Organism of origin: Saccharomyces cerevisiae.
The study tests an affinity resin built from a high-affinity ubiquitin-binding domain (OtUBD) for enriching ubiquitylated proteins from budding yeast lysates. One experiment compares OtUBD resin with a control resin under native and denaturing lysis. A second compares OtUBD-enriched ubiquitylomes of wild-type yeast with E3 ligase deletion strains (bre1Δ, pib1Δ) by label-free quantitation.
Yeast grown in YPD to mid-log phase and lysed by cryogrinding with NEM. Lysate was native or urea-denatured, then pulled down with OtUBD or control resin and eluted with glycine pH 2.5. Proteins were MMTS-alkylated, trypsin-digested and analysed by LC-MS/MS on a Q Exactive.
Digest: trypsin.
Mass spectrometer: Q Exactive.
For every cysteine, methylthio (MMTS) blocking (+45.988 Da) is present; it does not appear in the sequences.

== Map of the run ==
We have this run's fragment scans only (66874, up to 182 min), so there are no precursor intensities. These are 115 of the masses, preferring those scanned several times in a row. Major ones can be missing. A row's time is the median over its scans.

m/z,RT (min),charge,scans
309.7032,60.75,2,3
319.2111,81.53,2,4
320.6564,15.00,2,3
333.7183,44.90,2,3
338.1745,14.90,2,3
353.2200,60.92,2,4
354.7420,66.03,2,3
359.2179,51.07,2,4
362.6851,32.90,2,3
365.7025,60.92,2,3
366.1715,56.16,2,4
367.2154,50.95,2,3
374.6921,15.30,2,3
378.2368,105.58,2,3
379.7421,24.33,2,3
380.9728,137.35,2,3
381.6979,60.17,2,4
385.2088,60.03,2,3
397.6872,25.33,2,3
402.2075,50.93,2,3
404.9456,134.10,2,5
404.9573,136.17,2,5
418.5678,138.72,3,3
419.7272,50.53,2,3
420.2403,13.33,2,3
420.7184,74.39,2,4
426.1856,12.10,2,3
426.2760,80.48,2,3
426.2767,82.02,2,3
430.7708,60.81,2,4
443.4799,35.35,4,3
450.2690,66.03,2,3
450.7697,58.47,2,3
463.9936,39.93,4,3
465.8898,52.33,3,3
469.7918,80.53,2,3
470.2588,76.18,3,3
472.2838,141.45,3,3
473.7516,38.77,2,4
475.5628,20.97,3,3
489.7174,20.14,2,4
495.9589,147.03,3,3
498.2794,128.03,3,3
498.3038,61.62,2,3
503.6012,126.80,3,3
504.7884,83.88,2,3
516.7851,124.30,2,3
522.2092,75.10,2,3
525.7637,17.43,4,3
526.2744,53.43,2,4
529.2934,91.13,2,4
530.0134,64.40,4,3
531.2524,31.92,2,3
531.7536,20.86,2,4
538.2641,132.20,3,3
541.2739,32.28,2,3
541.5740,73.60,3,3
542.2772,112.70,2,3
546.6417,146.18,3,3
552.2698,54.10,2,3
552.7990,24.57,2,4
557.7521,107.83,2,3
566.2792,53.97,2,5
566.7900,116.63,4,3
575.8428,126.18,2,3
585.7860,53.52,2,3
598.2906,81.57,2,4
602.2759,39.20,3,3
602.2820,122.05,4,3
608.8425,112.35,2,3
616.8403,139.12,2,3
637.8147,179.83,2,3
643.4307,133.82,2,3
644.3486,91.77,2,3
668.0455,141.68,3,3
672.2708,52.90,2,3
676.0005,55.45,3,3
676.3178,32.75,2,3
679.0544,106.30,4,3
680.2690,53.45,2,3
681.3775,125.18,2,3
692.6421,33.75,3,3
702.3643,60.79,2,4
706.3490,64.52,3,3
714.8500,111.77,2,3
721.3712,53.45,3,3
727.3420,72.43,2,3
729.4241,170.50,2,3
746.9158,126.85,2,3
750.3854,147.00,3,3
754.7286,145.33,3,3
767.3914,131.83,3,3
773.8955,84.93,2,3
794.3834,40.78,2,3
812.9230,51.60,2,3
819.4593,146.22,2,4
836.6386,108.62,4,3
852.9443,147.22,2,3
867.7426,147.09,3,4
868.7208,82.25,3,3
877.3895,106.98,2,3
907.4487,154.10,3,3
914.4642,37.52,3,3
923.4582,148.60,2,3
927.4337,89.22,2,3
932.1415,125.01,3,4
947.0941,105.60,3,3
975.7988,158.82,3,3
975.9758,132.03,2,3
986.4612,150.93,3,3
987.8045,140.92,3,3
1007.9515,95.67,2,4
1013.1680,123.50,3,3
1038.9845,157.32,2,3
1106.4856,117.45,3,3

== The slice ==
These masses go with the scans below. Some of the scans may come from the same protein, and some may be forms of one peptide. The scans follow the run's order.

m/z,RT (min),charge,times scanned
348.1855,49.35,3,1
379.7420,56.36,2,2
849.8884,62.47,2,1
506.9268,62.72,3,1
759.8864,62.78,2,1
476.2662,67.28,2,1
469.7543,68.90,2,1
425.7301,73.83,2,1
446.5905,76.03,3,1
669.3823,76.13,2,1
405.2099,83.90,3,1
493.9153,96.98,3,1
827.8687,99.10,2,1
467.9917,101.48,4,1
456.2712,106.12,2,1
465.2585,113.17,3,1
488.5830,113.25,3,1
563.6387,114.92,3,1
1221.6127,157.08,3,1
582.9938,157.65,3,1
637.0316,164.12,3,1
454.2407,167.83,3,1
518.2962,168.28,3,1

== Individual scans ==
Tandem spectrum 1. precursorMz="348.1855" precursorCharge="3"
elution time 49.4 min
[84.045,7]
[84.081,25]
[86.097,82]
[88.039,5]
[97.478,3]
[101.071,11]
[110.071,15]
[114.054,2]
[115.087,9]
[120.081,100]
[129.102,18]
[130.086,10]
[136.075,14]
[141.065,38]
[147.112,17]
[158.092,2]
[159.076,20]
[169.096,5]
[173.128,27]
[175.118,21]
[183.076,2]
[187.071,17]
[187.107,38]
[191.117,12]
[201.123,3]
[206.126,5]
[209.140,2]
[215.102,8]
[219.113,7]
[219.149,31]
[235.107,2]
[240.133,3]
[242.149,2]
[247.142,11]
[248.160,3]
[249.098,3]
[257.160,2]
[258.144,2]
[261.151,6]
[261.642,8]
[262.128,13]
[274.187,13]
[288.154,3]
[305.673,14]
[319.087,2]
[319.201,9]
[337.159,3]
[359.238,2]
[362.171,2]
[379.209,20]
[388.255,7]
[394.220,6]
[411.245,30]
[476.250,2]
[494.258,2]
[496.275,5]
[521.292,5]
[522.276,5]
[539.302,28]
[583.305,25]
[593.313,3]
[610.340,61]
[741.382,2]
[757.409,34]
Proposed peptide: ADVFAQHVR - near certain, 99%
Fragment matches: [(84.045, "immonium Q-NH3"), (88.039, "immonium D"), (101.071, "immonium Q"), (110.071, "immonium H"), (120.081, "immonium F"), (158.092, "y1-NH3"), (159.076, "a2"), (175.118, "y1"), (187.071, "b2"), (187.107, "internal-DV-CO"), (191.117, "internal-FA-CO"), (206.126, "y3++"), (215.102, "internal-DV"), (219.113, "internal-FA"), (219.149, "internal-VF-CO"), (247.142, "internal-VF"), (257.160, "y2-NH3"), (258.144, "a3"), (261.642, "y4-NH3++"), (274.187, "y2"), (305.673, "y5++"), (337.159, "internal-AQH"), (362.171, "internal-DVF"), (379.209, "y6++"), (394.220, "y3-NH3"), (411.245, "y3"), (521.292, "y4-H2O"), (522.276, "y4-NH3"), (539.302, "y4"), (593.313, "y5-NH3"), (610.340, "y5"), (757.409, "y6")]

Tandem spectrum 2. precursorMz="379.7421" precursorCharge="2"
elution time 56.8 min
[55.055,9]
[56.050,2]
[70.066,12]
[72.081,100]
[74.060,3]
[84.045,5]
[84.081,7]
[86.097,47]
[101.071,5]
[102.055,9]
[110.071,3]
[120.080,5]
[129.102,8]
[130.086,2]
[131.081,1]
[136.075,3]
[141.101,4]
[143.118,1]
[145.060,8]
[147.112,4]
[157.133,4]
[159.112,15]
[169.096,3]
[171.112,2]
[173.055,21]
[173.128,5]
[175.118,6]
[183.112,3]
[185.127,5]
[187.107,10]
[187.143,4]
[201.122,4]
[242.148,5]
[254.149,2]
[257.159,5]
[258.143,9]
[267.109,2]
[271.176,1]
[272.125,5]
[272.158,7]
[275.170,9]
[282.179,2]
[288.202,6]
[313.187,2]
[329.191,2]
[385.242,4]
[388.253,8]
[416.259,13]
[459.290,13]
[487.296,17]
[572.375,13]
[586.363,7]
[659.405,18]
Proposed peptide: VSLALQK - near certain, 99%
Fragment matches: [(72.081, "immonium V"), (84.045, "immonium Q-NH3"), (84.081, "immonium K-NH3"), (86.097, "immonium L/I"), (101.071, "immonium Q"), (129.102, "y1-H2O"), (130.086, "y1-NH3"), (147.112, "y1"), (157.133, "internal-LA-CO"), (159.112, "a2"), (169.096, "b2-H2O"), (173.128, "internal-SL-CO"), (183.112, "internal-SL-H2O"), (185.127, "internal-LA"), (187.107, "b2"), (201.122, "internal-SL"), (242.148, "internal-LQ"), (254.149, "internal-SLA-H2O"), (257.159, "y2-H2O"), (258.143, "y2-NH3"), (272.158, "internal-SLA"), (275.170, "y2"), (282.179, "b3-H2O"), (313.187, "internal-ALQ"), (385.242, "internal-SLAL"), (388.253, "y3"), (459.290, "y4"), (572.375, "y5"), (659.405, "y6")]

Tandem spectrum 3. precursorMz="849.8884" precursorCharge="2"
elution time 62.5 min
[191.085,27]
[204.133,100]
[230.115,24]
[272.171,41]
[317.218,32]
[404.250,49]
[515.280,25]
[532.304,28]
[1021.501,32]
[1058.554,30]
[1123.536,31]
Proposed peptide: SMQTETM(ox)ENVQSIGK - very likely, 85%; SM(ox)QTETMENVQSIGK - long shot, 5%
Fragment matches under the best match: [(191.085, "a2"), (204.133, "y2"), (230.115, "internal-QT"), (317.218, "y3"), (404.250, "y4"), (515.280, "y5-NH3"), (532.304, "y5"), (1021.501, "y9")]

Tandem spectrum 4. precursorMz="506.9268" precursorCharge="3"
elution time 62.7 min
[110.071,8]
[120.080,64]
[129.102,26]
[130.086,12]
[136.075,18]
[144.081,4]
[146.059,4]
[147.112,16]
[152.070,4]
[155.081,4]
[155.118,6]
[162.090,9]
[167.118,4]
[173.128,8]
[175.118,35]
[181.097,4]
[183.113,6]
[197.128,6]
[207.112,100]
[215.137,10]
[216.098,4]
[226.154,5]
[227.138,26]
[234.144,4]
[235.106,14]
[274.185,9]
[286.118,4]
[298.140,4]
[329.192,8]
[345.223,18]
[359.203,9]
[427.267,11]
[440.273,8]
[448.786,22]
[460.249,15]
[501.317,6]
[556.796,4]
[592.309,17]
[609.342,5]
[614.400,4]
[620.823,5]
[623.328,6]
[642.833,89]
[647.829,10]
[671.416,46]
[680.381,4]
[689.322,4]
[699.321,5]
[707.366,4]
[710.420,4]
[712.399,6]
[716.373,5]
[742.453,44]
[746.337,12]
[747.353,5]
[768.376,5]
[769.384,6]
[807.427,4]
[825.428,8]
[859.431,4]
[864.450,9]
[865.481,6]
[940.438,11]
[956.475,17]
Proposed peptide: SFTARPLGGGDDAVR - near certain, 99%
Fragment matches: [(120.080, "immonium F"), (175.118, "y1"), (207.112, "a2"), (235.106, "b2"), (274.185, "y2"), (329.192, "internal-TAR"), (345.223, "y3"), (460.249, "y4"), (556.796, "y11++"), (592.309, "y12++"), (642.833, "y13++"), (689.322, "y7"), (707.366, "y14-H2O++"), (716.373, "y14++"), (746.337, "y8"), (859.431, "y9"), (956.475, "y10")]

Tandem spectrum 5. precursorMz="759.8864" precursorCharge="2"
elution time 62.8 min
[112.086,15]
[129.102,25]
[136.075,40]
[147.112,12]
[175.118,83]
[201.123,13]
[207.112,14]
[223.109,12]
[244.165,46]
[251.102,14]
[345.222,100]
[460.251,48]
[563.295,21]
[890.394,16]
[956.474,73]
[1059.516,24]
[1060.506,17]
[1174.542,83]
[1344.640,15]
Same neutral mass as scan 4, in a different charge state and at about the same time. The peaks in common include that scan's y1, y3, y4 and y10.
Proposed peptide: SFTARPLGGGDDAVR - very likely, 90%
Fragment matches: [(112.086, "immonium R-NH3"), (175.118, "y1"), (207.112, "a2"), (345.222, "y3"), (460.251, "y4"), (563.295, "b5"), (956.474, "y10"), (1059.516, "b11"), (1174.542, "b12"), (1344.640, "b14")]

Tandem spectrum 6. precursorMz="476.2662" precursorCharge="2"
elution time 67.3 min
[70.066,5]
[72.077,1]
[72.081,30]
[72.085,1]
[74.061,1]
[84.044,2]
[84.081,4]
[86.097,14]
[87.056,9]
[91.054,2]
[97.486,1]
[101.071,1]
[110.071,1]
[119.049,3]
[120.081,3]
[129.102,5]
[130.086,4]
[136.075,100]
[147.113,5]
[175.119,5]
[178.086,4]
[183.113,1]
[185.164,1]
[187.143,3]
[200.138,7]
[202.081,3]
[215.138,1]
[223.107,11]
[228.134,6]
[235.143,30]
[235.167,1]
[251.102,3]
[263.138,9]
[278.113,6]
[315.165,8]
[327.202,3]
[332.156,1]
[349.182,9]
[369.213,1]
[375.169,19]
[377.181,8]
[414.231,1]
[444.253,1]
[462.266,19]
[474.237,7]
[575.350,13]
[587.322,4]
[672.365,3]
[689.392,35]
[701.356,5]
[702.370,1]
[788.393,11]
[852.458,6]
Proposed peptide: VYNIISSR - near certain, 99%
Fragment matches: [(72.081, "immonium V"), (86.097, "immonium L/I"), (87.056, "immonium N"), (136.075, "immonium Y"), (175.119, "y1"), (200.138, "internal-NI-CO"), (228.134, "internal-NI"), (235.143, "a2"), (263.138, "b2"), (278.113, "internal-YN"), (332.156, "y3-NH3"), (349.182, "y3"), (377.181, "b3"), (444.253, "y4-H2O"), (462.266, "y4"), (575.350, "y5"), (672.365, "b6-H2O"), (689.392, "y6"), (852.458, "y7")]

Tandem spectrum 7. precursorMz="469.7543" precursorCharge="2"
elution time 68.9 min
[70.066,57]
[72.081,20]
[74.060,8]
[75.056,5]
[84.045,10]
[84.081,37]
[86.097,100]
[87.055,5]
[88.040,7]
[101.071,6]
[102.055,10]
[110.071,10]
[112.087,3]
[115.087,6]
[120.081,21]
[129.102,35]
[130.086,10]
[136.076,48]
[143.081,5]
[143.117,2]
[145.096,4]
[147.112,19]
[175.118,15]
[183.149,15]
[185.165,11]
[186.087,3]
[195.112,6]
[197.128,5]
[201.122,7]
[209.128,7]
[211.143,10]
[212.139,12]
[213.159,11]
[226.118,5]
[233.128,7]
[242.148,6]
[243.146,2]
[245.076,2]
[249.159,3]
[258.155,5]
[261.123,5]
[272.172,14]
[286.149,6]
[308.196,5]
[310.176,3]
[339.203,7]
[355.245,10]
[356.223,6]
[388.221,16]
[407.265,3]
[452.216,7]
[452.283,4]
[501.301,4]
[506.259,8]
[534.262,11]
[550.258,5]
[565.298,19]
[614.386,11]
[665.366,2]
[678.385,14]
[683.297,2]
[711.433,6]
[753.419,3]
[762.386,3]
Proposed peptide: YPLLSM(ox)AK - near certain, 99%
Fragment matches: [(70.066, "immonium P"), (84.081, "immonium K-NH3"), (86.097, "immonium L/I"), (129.102, "y1-H2O"), (130.086, "y1-NH3"), (136.076, "immonium Y"), (147.112, "y1"), (183.149, "internal-PL-CO"), (201.122, "y2-NH3"), (211.143, "internal-PL"), (233.128, "a2"), (261.123, "b2"), (356.223, "y7-CH4SO++"), (388.221, "y7++"), (452.216, "y4"), (501.301, "y5-CH4SO"), (565.298, "y5"), (614.386, "y6-CH4SO"), (678.385, "y6"), (711.433, "y7-CH4SO")]

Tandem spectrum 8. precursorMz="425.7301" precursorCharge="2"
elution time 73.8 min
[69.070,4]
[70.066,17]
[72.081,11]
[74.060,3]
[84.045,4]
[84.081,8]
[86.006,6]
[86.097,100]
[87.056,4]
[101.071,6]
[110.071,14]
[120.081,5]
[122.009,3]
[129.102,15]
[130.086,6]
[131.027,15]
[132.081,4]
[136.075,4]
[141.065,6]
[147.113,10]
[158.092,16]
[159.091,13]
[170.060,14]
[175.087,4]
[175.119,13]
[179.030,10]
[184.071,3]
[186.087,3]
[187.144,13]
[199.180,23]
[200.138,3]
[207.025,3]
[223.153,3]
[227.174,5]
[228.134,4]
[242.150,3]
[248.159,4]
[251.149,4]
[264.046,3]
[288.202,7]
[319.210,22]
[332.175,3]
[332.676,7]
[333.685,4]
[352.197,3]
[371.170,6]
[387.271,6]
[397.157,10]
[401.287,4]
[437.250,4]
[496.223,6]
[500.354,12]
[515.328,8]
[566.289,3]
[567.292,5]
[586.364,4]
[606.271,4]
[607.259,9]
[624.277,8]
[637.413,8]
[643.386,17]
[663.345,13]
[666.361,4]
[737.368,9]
Proposed peptide: ILQVCTK - near certain, 99%
Fragment matches: [(72.081, "immonium V"), (74.060, "immonium T"), (84.045, "immonium Q-NH3"), (84.081, "immonium K-NH3"), (86.097, "immonium L/I"), (101.071, "immonium Q"), (129.102, "y1-H2O"), (130.086, "y1-NH3"), (147.113, "y1"), (199.180, "a2"), (227.174, "b2"), (248.159, "y2"), (397.157, "y3"), (496.223, "y4"), (606.271, "y5-H2O"), (607.259, "y5-NH3"), (624.277, "y5"), (737.368, "y6")]
Probably co-isolated: GCGANILR (2+, m/z 425.21): y1 175.119, b2 207.025, b3 264.046, y2 288.202, y3 401.287, y4 515.328, y5 586.364, y6 643.386

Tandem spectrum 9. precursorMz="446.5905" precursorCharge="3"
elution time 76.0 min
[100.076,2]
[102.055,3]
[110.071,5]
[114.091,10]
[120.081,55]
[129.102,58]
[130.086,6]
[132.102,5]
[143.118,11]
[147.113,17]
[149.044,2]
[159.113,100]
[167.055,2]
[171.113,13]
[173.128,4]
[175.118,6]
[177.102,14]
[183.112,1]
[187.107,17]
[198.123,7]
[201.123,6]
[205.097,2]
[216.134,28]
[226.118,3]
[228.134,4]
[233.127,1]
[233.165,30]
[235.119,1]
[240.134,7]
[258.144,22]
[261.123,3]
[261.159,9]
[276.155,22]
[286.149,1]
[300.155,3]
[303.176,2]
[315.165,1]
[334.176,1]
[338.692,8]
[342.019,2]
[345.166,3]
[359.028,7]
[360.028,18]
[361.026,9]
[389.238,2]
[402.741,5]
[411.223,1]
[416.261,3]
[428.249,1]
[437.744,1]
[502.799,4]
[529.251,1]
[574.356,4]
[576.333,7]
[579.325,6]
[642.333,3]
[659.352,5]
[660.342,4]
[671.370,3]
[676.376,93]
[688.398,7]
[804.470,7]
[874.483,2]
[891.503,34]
Proposed peptide: SVFISKPYIQR - near certain, 99%
Fragment matches: [(120.081, "immonium F"), (159.113, "a2"), (173.128, "internal-IS-CO"), (175.118, "y1"), (183.112, "internal-IS-H2O"), (187.107, "b2"), (198.123, "internal-SK-H2O"), (201.123, "internal-IS"), (216.134, "internal-SK"), (233.127, "internal-PY-CO"), (233.165, "internal-FI-CO"), (261.123, "internal-PY"), (261.159, "internal-FI"), (286.149, "y2-NH3"), (303.176, "y2"), (334.176, "b3"), (338.692, "y5++"), (402.741, "y6++"), (416.261, "y3"), (437.744, "y7-NH3++"), (502.799, "y8++"), (576.333, "y9++"), (579.325, "y4"), (659.352, "y5-NH3"), (676.376, "y5"), (804.470, "y6"), (874.483, "y7-NH3"), (891.503, "y7")]

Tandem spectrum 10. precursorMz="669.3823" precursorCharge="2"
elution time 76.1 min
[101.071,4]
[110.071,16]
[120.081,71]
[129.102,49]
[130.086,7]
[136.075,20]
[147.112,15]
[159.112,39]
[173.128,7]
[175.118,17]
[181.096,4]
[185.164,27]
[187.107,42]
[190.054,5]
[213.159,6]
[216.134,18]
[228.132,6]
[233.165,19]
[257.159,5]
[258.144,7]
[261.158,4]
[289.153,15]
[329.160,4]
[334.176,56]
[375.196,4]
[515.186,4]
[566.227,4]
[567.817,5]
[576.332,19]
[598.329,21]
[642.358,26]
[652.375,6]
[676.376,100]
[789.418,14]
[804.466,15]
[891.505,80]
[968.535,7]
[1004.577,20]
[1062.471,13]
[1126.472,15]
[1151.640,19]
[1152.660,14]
Same neutral mass as scan 9, in a different charge state and at about the same time. Recurring here: scan 9's b2, b3, y1, y5, y6, y7 and y9++.
Proposed peptide: SVFISKPYIQR - near certain, 99%
Fragment matches: [(101.071, "immonium Q"), (120.081, "immonium F"), (136.075, "immonium Y"), (159.112, "a2"), (175.118, "y1"), (187.107, "b2"), (216.134, "internal-SK"), (233.165, "internal-FI-CO"), (261.158, "internal-FI"), (334.176, "b3"), (567.817, "y9-NH3++"), (576.332, "y9++"), (676.376, "y5"), (804.466, "y6"), (891.505, "y7"), (1004.577, "y8"), (1151.640, "y9")]

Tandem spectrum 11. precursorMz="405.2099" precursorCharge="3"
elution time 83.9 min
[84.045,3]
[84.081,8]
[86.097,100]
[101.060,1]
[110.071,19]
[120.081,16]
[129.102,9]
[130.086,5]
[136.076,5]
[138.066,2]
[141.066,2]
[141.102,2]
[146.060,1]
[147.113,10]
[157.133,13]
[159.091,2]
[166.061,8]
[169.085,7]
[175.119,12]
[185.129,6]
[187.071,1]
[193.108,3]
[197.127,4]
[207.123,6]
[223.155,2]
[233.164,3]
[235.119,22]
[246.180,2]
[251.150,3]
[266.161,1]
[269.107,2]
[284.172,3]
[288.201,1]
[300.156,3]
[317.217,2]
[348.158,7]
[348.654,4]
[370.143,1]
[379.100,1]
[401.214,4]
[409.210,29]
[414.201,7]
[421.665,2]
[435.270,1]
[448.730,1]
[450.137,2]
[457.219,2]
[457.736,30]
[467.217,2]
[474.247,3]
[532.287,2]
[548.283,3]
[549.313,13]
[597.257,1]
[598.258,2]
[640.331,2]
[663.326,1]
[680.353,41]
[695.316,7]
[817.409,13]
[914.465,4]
Proposed peptide: LADPHMNFIR - near certain, 99%
Fragment matches: [(86.097, "immonium L/I"), (110.071, "immonium H"), (120.081, "immonium F"), (157.133, "a2"), (175.119, "y1"), (185.129, "b2"), (187.071, "internal-AD"), (207.123, "internal-PH-CO"), (235.119, "internal-PH"), (269.107, "internal-HM"), (288.201, "y2"), (300.156, "b3"), (409.210, "y6++"), (435.270, "y3"), (457.736, "y7++"), (532.287, "y4-NH3"), (549.313, "y4"), (663.326, "y5-NH3"), (680.353, "y5"), (817.409, "y6"), (914.465, "y7")]

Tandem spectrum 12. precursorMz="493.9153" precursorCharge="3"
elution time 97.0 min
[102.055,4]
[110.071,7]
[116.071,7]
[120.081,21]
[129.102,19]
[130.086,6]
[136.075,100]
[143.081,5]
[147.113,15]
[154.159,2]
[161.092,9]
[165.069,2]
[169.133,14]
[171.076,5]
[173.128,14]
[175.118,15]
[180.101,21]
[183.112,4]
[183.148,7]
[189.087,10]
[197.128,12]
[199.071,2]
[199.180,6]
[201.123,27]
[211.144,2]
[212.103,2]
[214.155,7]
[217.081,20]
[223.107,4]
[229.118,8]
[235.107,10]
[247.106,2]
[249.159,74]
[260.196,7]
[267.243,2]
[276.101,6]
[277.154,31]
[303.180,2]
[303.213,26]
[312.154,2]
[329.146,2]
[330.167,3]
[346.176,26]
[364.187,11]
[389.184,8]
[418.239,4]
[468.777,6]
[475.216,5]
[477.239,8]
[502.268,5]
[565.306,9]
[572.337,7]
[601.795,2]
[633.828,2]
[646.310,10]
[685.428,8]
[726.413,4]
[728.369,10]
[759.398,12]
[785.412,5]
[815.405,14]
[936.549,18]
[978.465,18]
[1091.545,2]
Proposed peptide: IM(ox)QIYSYFDKR - near certain, 99%
Fragment matches: [(120.081, "immonium F"), (136.075, "immonium Y"), (175.118, "y1"), (197.128, "b2-CH4SO"), (303.213, "y2"), (346.176, "internal-IYS-H2O"), (364.187, "internal-IYS"), (389.184, "b3"), (418.239, "y3"), (502.268, "b4"), (565.306, "y4"), (601.795, "y9-NH3++"), (728.369, "y5"), (815.405, "y6"), (978.465, "y7"), (1091.545, "y8")]

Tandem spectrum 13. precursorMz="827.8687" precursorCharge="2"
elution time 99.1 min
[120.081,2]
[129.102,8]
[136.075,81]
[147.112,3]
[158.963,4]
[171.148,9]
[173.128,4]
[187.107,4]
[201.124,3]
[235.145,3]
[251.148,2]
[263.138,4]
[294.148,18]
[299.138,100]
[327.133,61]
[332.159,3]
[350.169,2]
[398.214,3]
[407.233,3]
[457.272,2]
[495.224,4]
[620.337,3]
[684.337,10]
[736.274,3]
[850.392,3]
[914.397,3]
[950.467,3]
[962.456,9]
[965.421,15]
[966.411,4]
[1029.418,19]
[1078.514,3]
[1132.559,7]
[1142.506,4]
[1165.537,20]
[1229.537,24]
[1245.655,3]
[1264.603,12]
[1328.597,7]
Proposed peptide: YYVSIDDDYNIM(ox)K - near certain, 99%
Fragment matches: [(129.102, "y1-H2O"), (136.075, "immonium Y"), (147.112, "y1"), (173.128, "internal-SI-CO"), (187.107, "internal-VS"), (201.124, "internal-SI"), (235.145, "internal-YV-CO"), (263.138, "internal-YV"), (294.148, "y2"), (299.138, "a2"), (327.133, "b2"), (332.159, "internal-YVS-H2O"), (350.169, "internal-YVS"), (407.233, "y3"), (495.224, "b4-H2O"), (620.337, "y5-CH4SO"), (684.337, "y5"), (850.392, "y7-CH4SO"), (914.397, "y7"), (965.421, "y8-CH4SO"), (1029.418, "y8"), (1142.506, "y9"), (1165.537, "y10-CH4SO"), (1229.537, "y10"), (1264.603, "y11-CH4SO"), (1328.597, "y11")]

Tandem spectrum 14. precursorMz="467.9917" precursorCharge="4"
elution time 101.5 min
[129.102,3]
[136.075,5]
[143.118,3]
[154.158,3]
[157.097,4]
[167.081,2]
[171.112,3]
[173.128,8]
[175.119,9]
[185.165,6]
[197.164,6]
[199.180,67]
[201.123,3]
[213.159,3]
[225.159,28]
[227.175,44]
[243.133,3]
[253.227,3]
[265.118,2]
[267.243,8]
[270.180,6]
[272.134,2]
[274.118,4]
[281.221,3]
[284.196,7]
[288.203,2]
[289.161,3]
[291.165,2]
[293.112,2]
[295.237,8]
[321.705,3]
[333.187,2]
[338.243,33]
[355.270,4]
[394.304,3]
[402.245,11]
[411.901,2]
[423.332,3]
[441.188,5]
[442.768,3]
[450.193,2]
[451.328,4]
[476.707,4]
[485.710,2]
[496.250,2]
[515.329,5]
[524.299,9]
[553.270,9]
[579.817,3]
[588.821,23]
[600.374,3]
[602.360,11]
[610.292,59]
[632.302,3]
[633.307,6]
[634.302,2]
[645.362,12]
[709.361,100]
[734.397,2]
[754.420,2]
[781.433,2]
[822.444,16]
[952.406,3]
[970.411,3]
Proposed peptide: THFHSAMSAPSLSLLNR - very likely, 90%
Fragment matches: [(175.119, "y1"), (272.134, "y2-NH3"), (289.161, "y2"), (402.245, "y3"), (441.188, "b8-H2O++"), (450.193, "b8++"), (476.707, "b9-H2O++"), (485.710, "b9++"), (515.329, "y4"), (602.360, "y5"), (634.302, "b12++"), (952.406, "b9-H2O"), (970.411, "b9")]

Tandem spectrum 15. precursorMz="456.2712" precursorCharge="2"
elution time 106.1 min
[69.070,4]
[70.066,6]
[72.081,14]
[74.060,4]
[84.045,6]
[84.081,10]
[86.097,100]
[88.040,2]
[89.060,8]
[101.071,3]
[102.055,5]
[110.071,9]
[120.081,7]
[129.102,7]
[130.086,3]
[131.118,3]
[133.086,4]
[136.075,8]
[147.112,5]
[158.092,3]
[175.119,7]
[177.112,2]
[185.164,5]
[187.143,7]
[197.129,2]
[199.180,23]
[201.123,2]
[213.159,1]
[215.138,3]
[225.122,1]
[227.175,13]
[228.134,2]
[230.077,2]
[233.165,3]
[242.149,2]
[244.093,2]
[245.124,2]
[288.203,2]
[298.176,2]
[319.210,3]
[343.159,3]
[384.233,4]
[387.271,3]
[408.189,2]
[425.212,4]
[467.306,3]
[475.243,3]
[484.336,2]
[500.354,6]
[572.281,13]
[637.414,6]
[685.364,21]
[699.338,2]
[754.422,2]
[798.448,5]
Proposed peptide: ILIFYSR - near certain, 99%
Fragment matches: [(86.097, "immonium L/I"), (120.081, "immonium F"), (136.075, "immonium Y"), (158.092, "y1-NH3"), (175.119, "y1"), (199.180, "a2"), (227.175, "b2"), (245.124, "y2-NH3"), (408.189, "y3-NH3"), (425.212, "y3"), (572.281, "y4"), (685.364, "y5"), (798.448, "y6")]

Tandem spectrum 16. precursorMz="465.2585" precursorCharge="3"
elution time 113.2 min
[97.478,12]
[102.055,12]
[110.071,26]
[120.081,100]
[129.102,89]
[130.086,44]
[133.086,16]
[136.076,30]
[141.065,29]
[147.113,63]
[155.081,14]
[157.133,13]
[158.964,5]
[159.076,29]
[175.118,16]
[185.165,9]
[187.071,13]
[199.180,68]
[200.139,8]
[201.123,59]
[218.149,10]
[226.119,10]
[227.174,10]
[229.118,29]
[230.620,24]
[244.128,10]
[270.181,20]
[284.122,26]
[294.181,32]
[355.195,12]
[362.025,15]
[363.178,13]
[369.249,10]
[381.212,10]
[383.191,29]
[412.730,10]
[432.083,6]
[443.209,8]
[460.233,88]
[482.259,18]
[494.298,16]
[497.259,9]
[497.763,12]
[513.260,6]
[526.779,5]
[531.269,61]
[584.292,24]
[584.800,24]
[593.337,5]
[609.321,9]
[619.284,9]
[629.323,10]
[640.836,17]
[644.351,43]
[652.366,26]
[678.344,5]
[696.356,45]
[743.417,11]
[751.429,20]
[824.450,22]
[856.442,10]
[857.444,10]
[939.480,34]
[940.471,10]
Proposed peptide: ILDLDKSDSLFK - near certain, 99%
Fragment matches: [(120.081, "immonium F"), (129.102, "y1-H2O"), (130.086, "y1-NH3"), (147.113, "y1"), (199.180, "a2"), (227.174, "b2"), (294.181, "y2"), (412.730, "y7++"), (494.298, "y4"), (526.779, "y9++"), (584.292, "y10++"), (609.321, "y5"), (640.836, "y11++"), (678.344, "y6-H2O"), (696.356, "y6"), (824.450, "y7"), (939.480, "y8")]

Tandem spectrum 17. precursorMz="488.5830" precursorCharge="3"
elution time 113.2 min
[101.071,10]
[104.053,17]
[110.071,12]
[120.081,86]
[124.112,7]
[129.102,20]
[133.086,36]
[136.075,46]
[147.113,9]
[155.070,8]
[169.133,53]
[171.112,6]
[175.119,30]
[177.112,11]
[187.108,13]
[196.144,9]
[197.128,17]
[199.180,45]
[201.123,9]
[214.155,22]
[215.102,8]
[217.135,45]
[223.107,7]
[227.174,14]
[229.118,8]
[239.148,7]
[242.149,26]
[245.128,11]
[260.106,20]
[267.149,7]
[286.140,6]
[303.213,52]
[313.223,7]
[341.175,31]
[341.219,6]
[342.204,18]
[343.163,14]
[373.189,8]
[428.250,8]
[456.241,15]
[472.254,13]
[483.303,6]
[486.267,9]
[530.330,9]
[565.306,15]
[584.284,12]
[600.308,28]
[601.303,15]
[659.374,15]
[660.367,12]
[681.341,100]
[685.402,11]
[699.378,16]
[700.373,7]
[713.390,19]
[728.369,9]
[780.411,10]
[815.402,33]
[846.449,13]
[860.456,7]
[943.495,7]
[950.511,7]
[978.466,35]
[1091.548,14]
Relative to scan 12, this peptide measures about 16.00 Da lighter. Recurring here: scan 12's y1, y2, y4, y5, y6, y7 and y8. Shifted by that mass: that scan's b3 to 373.189.
Proposed peptide: IMQIYSYFDKR - near certain, 99%
Fragment matches: [(101.071, "immonium Q"), (104.053, "immonium M"), (120.081, "immonium F"), (136.075, "immonium Y"), (175.119, "y1"), (217.135, "a2"), (245.128, "b2"), (303.213, "y2"), (373.189, "b3"), (565.306, "y4"), (601.303, "y9-H2O++"), (728.369, "y5"), (815.402, "y6"), (978.466, "y7"), (1091.548, "y8")]
Probably co-isolated: TRVENLFFPFTDAHKK (4+, m/z 488.26): y1 147.113, y4 483.303, b4 486.267, b5 600.308, y6 699.378, b6 713.390, y7 846.449, b7 860.456, y8 943.495

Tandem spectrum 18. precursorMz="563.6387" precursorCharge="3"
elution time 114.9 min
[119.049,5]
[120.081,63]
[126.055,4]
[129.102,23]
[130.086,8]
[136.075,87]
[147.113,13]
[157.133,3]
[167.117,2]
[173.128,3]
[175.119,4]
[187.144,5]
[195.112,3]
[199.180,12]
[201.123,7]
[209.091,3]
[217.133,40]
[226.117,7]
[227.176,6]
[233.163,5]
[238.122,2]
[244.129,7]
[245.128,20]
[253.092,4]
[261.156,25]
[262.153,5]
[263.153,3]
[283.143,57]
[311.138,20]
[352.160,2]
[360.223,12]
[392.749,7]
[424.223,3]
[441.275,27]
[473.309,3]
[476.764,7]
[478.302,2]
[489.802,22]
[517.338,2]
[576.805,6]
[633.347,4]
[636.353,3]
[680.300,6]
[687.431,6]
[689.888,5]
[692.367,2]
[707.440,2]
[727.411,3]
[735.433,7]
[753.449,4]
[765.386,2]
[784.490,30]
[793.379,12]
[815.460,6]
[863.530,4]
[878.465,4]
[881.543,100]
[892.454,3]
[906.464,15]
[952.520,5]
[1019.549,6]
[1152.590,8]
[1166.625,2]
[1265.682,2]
Proposed peptide: YFLIAEHDNLIVNK - near certain, 99%
Fragment matches: [(120.081, "immonium F"), (129.102, "y1-H2O"), (130.086, "y1-NH3"), (136.075, "immonium Y"), (147.113, "y1"), (199.180, "internal-LI-CO"), (227.176, "internal-LI"), (244.129, "y2-NH3"), (253.092, "internal-HD"), (261.156, "y2"), (283.143, "a2"), (311.138, "b2"), (360.223, "y3"), (424.223, "b3"), (473.309, "y4"), (476.764, "y8++"), (576.805, "y10++"), (633.347, "y11++"), (689.888, "y12++"), (815.460, "y7"), (952.520, "y8"), (1152.590, "y10"), (1265.682, "y11")]

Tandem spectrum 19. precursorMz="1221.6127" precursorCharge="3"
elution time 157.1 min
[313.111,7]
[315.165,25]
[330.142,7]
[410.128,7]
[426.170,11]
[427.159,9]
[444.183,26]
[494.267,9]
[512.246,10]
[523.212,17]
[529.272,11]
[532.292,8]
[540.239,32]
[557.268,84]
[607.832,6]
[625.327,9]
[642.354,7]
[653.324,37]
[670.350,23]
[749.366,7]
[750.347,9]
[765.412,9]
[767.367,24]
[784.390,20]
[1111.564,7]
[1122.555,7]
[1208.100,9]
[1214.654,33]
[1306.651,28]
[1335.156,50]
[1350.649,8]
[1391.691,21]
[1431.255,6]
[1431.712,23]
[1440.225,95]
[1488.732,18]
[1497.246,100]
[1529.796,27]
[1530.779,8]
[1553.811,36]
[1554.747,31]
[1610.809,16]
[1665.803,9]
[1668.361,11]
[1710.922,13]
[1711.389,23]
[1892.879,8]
Proposed peptide: NQSNLINPLGPTGLEQVENDISDQVTVAGSGSRPR - very likely, 90%
Fragment matches: [(313.111, "b3-NH3"), (315.165, "internal-SNL"), (330.142, "b3"), (426.170, "b4-H2O"), (427.159, "b4-NH3"), (444.183, "b4"), (494.267, "y10++"), (529.272, "a5"), (540.239, "b5-NH3"), (557.268, "b5"), (607.832, "y12++"), (642.354, "a6"), (653.324, "b6-NH3"), (670.350, "b6"), (765.412, "y15++"), (767.367, "b7-NH3"), (784.390, "b7"), (1122.555, "y21++"), (1214.654, "y12"), (1306.651, "b13"), (1335.156, "y26++"), (1391.691, "y27++"), (1431.712, "y28-NH3++"), (1440.225, "y28++"), (1488.732, "y29-NH3++"), (1497.246, "y29++"), (1529.796, "y15"), (1530.779, "b15-H2O"), (1553.811, "y30++")]

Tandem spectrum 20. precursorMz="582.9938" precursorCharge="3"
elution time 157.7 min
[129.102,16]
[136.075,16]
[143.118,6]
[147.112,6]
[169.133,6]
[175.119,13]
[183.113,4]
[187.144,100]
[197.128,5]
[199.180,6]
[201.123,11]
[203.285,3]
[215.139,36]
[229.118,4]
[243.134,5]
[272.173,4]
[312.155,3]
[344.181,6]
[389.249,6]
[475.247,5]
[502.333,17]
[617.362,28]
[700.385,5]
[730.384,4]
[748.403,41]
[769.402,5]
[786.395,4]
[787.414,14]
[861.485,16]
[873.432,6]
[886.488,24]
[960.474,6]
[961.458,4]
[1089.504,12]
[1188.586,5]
Proposed peptide: KLITDESVLMDLLTR - near certain, 99%
Fragment matches: [(169.133, "b3-H2O++"), (175.119, "y1"), (389.249, "y3"), (502.333, "y4"), (617.362, "y5"), (700.385, "b6"), (730.384, "y6-H2O"), (748.403, "y6"), (769.402, "b7-H2O"), (787.414, "b7"), (861.485, "y7"), (886.488, "b8")]

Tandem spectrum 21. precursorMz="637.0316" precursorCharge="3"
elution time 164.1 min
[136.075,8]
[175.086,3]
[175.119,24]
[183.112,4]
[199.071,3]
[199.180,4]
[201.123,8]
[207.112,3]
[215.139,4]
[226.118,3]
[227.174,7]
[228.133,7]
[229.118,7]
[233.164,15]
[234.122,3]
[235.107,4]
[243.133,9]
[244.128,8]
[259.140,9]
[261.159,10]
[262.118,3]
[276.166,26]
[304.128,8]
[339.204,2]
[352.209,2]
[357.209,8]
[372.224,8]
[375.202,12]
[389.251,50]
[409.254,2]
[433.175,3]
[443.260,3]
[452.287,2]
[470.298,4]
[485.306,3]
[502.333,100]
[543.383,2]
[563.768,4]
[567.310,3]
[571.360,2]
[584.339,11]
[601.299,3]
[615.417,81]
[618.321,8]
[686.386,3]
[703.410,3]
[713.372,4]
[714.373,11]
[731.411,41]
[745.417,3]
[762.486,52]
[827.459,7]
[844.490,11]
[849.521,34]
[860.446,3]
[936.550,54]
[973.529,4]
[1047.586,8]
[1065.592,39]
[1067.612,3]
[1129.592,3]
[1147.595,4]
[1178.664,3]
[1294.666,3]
Proposed peptide: LDKINFLESSFLLLTR - near certain, 99%
Fragment matches: [(175.119, "y1"), (199.180, "internal-LL-CO"), (201.123, "a2"), (207.112, "internal-SF-CO"), (215.139, "internal-LT"), (227.174, "internal-LL"), (228.133, "internal-IN"), (229.118, "b2"), (233.164, "internal-FL-CO"), (234.122, "internal-NF-CO"), (235.107, "internal-SF"), (243.133, "internal-LE"), (244.128, "internal-DK"), (259.140, "y2-NH3"), (261.159, "internal-FL"), (262.118, "internal-NF"), (276.166, "y2"), (339.204, "b3-H2O"), (357.209, "b3"), (372.224, "y3-NH3"), (375.202, "internal-INF"), (389.251, "y3"), (452.287, "b4-H2O"), (470.298, "b4"), (485.306, "y4-NH3"), (502.333, "y4"), (567.310, "b5-NH3"), (584.339, "b5"), (615.417, "y5"), (703.410, "a6"), (731.411, "b6"), (762.486, "y6"), (827.459, "b7-NH3"), (844.490, "b7"), (849.521, "y7"), (936.550, "y8"), (973.529, "b8"), (1047.586, "y9-H2O"), (1065.592, "y9"), (1129.592, "b10-H2O"), (1147.595, "b10"), (1294.666, "b11")]

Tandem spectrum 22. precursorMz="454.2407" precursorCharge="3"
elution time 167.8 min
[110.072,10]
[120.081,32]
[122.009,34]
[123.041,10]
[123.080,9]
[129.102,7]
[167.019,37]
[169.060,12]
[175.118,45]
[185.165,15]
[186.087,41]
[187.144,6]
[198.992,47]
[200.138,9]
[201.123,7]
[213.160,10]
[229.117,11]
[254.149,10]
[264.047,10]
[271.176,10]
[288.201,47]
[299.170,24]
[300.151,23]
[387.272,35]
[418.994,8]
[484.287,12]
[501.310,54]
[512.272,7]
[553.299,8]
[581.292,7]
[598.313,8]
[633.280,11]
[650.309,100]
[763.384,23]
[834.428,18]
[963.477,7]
Proposed peptide: ANIVEALCNVIR - near certain, 99%
Fragment matches: [(169.060, "b2-NH3"), (175.118, "y1"), (185.165, "internal-IV-CO"), (186.087, "b2"), (201.123, "internal-VE-CO"), (213.160, "internal-IV"), (229.117, "internal-VE"), (264.047, "internal-CN"), (271.176, "a3"), (288.201, "y2"), (299.170, "b3"), (300.151, "internal-VEA"), (387.272, "y3"), (484.287, "y4-NH3"), (501.310, "y4"), (581.292, "b6-NH3"), (598.313, "b6"), (633.280, "y5-NH3"), (650.309, "y5"), (763.384, "y6"), (834.428, "y7"), (963.477, "y8")]

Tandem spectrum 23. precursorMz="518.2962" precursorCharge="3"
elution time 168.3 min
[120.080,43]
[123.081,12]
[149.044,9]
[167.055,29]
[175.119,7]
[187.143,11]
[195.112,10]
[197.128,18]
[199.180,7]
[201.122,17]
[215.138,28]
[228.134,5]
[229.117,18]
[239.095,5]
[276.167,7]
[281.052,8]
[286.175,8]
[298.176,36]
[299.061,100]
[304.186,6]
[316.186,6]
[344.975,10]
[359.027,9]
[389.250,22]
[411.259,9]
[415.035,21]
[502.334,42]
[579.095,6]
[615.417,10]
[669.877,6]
Compared with scan 21, the neutral mass is about 356.21 Da lighter. Recurring here: scan 21's y1, y2, y3, y4 and y5. Shifted by that mass: scan 21's b5 to 228.134 (b2 here).
Proposed peptide: INFLESSFLLLTR - near certain, 99%
Fragment matches: [(120.080, "immonium F"), (175.119, "y1"), (228.134, "b2"), (276.167, "y2"), (389.250, "y3"), (502.334, "y4"), (615.417, "y5")]

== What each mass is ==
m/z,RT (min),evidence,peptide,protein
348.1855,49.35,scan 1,ADVFAQHVR,TOM1
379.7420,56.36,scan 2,VSLALQK,TOM1
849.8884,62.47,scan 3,SMQTETM(ox)ENVQSIGK (site uncertain),TOM1
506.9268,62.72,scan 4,SFTARPLGGGDDAVR,TOM1
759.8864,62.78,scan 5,SFTARPLGGGDDAVR,TOM1
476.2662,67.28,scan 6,VYNIISSR,TOM1
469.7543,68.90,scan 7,YPLLSM(ox)AK,TOM1
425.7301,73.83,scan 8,ILQVCTK,TOM1
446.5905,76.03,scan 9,SVFISKPYIQR,TOM1
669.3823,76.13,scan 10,SVFISKPYIQR,TOM1
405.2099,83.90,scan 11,LADPHMNFIR,TOM1
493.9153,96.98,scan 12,IM(ox)QIYSYFDKR,TOM1
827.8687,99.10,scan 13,YYVSIDDDYNIM(ox)K,TOM1
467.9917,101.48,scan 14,THFHSAMSAPSLSLLNR,TOM1
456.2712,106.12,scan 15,ILIFYSR,TOM1
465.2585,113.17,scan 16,ILDLDKSDSLFK,TOM1
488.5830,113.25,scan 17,IMQIYSYFDKR,TOM1
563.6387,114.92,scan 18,YFLIAEHDNLIVNK,TOM1
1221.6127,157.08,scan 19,NQSNLINPLGPTGLEQVENDISDQVTVAGSGSRPR,TOM1
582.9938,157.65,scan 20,KLITDESVLMDLLTR,TOM1
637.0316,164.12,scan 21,LDKINFLESSFLLLTR,TOM1
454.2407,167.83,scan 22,ANIVEALCNVIR,TOM1
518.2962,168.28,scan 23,INFLESSFLLLTR,TOM1

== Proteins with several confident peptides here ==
- Scans 1, 2, 3, 4, 5, 6, 7, 8, 9, 10, 11, 12, 13, 14, 15, 16, 17, 18, 19, 20, 21, 22 and 23: 20 peptides of E3 ubiquitin-protein ligase TOM1 (TOM1, Q03280). These scans cover residues 670-681, 868-878, 1107-1134, 1148-1159, 1418-1425, 1459-1465, 1492-1507, 1527-1541, 1752-1761, 2144-2160, 2164-2198, 2259-2265, 2347-2355, 2466-2476, 2517-2524, 2566-2579 and 2608-2629 of its 3268 residues.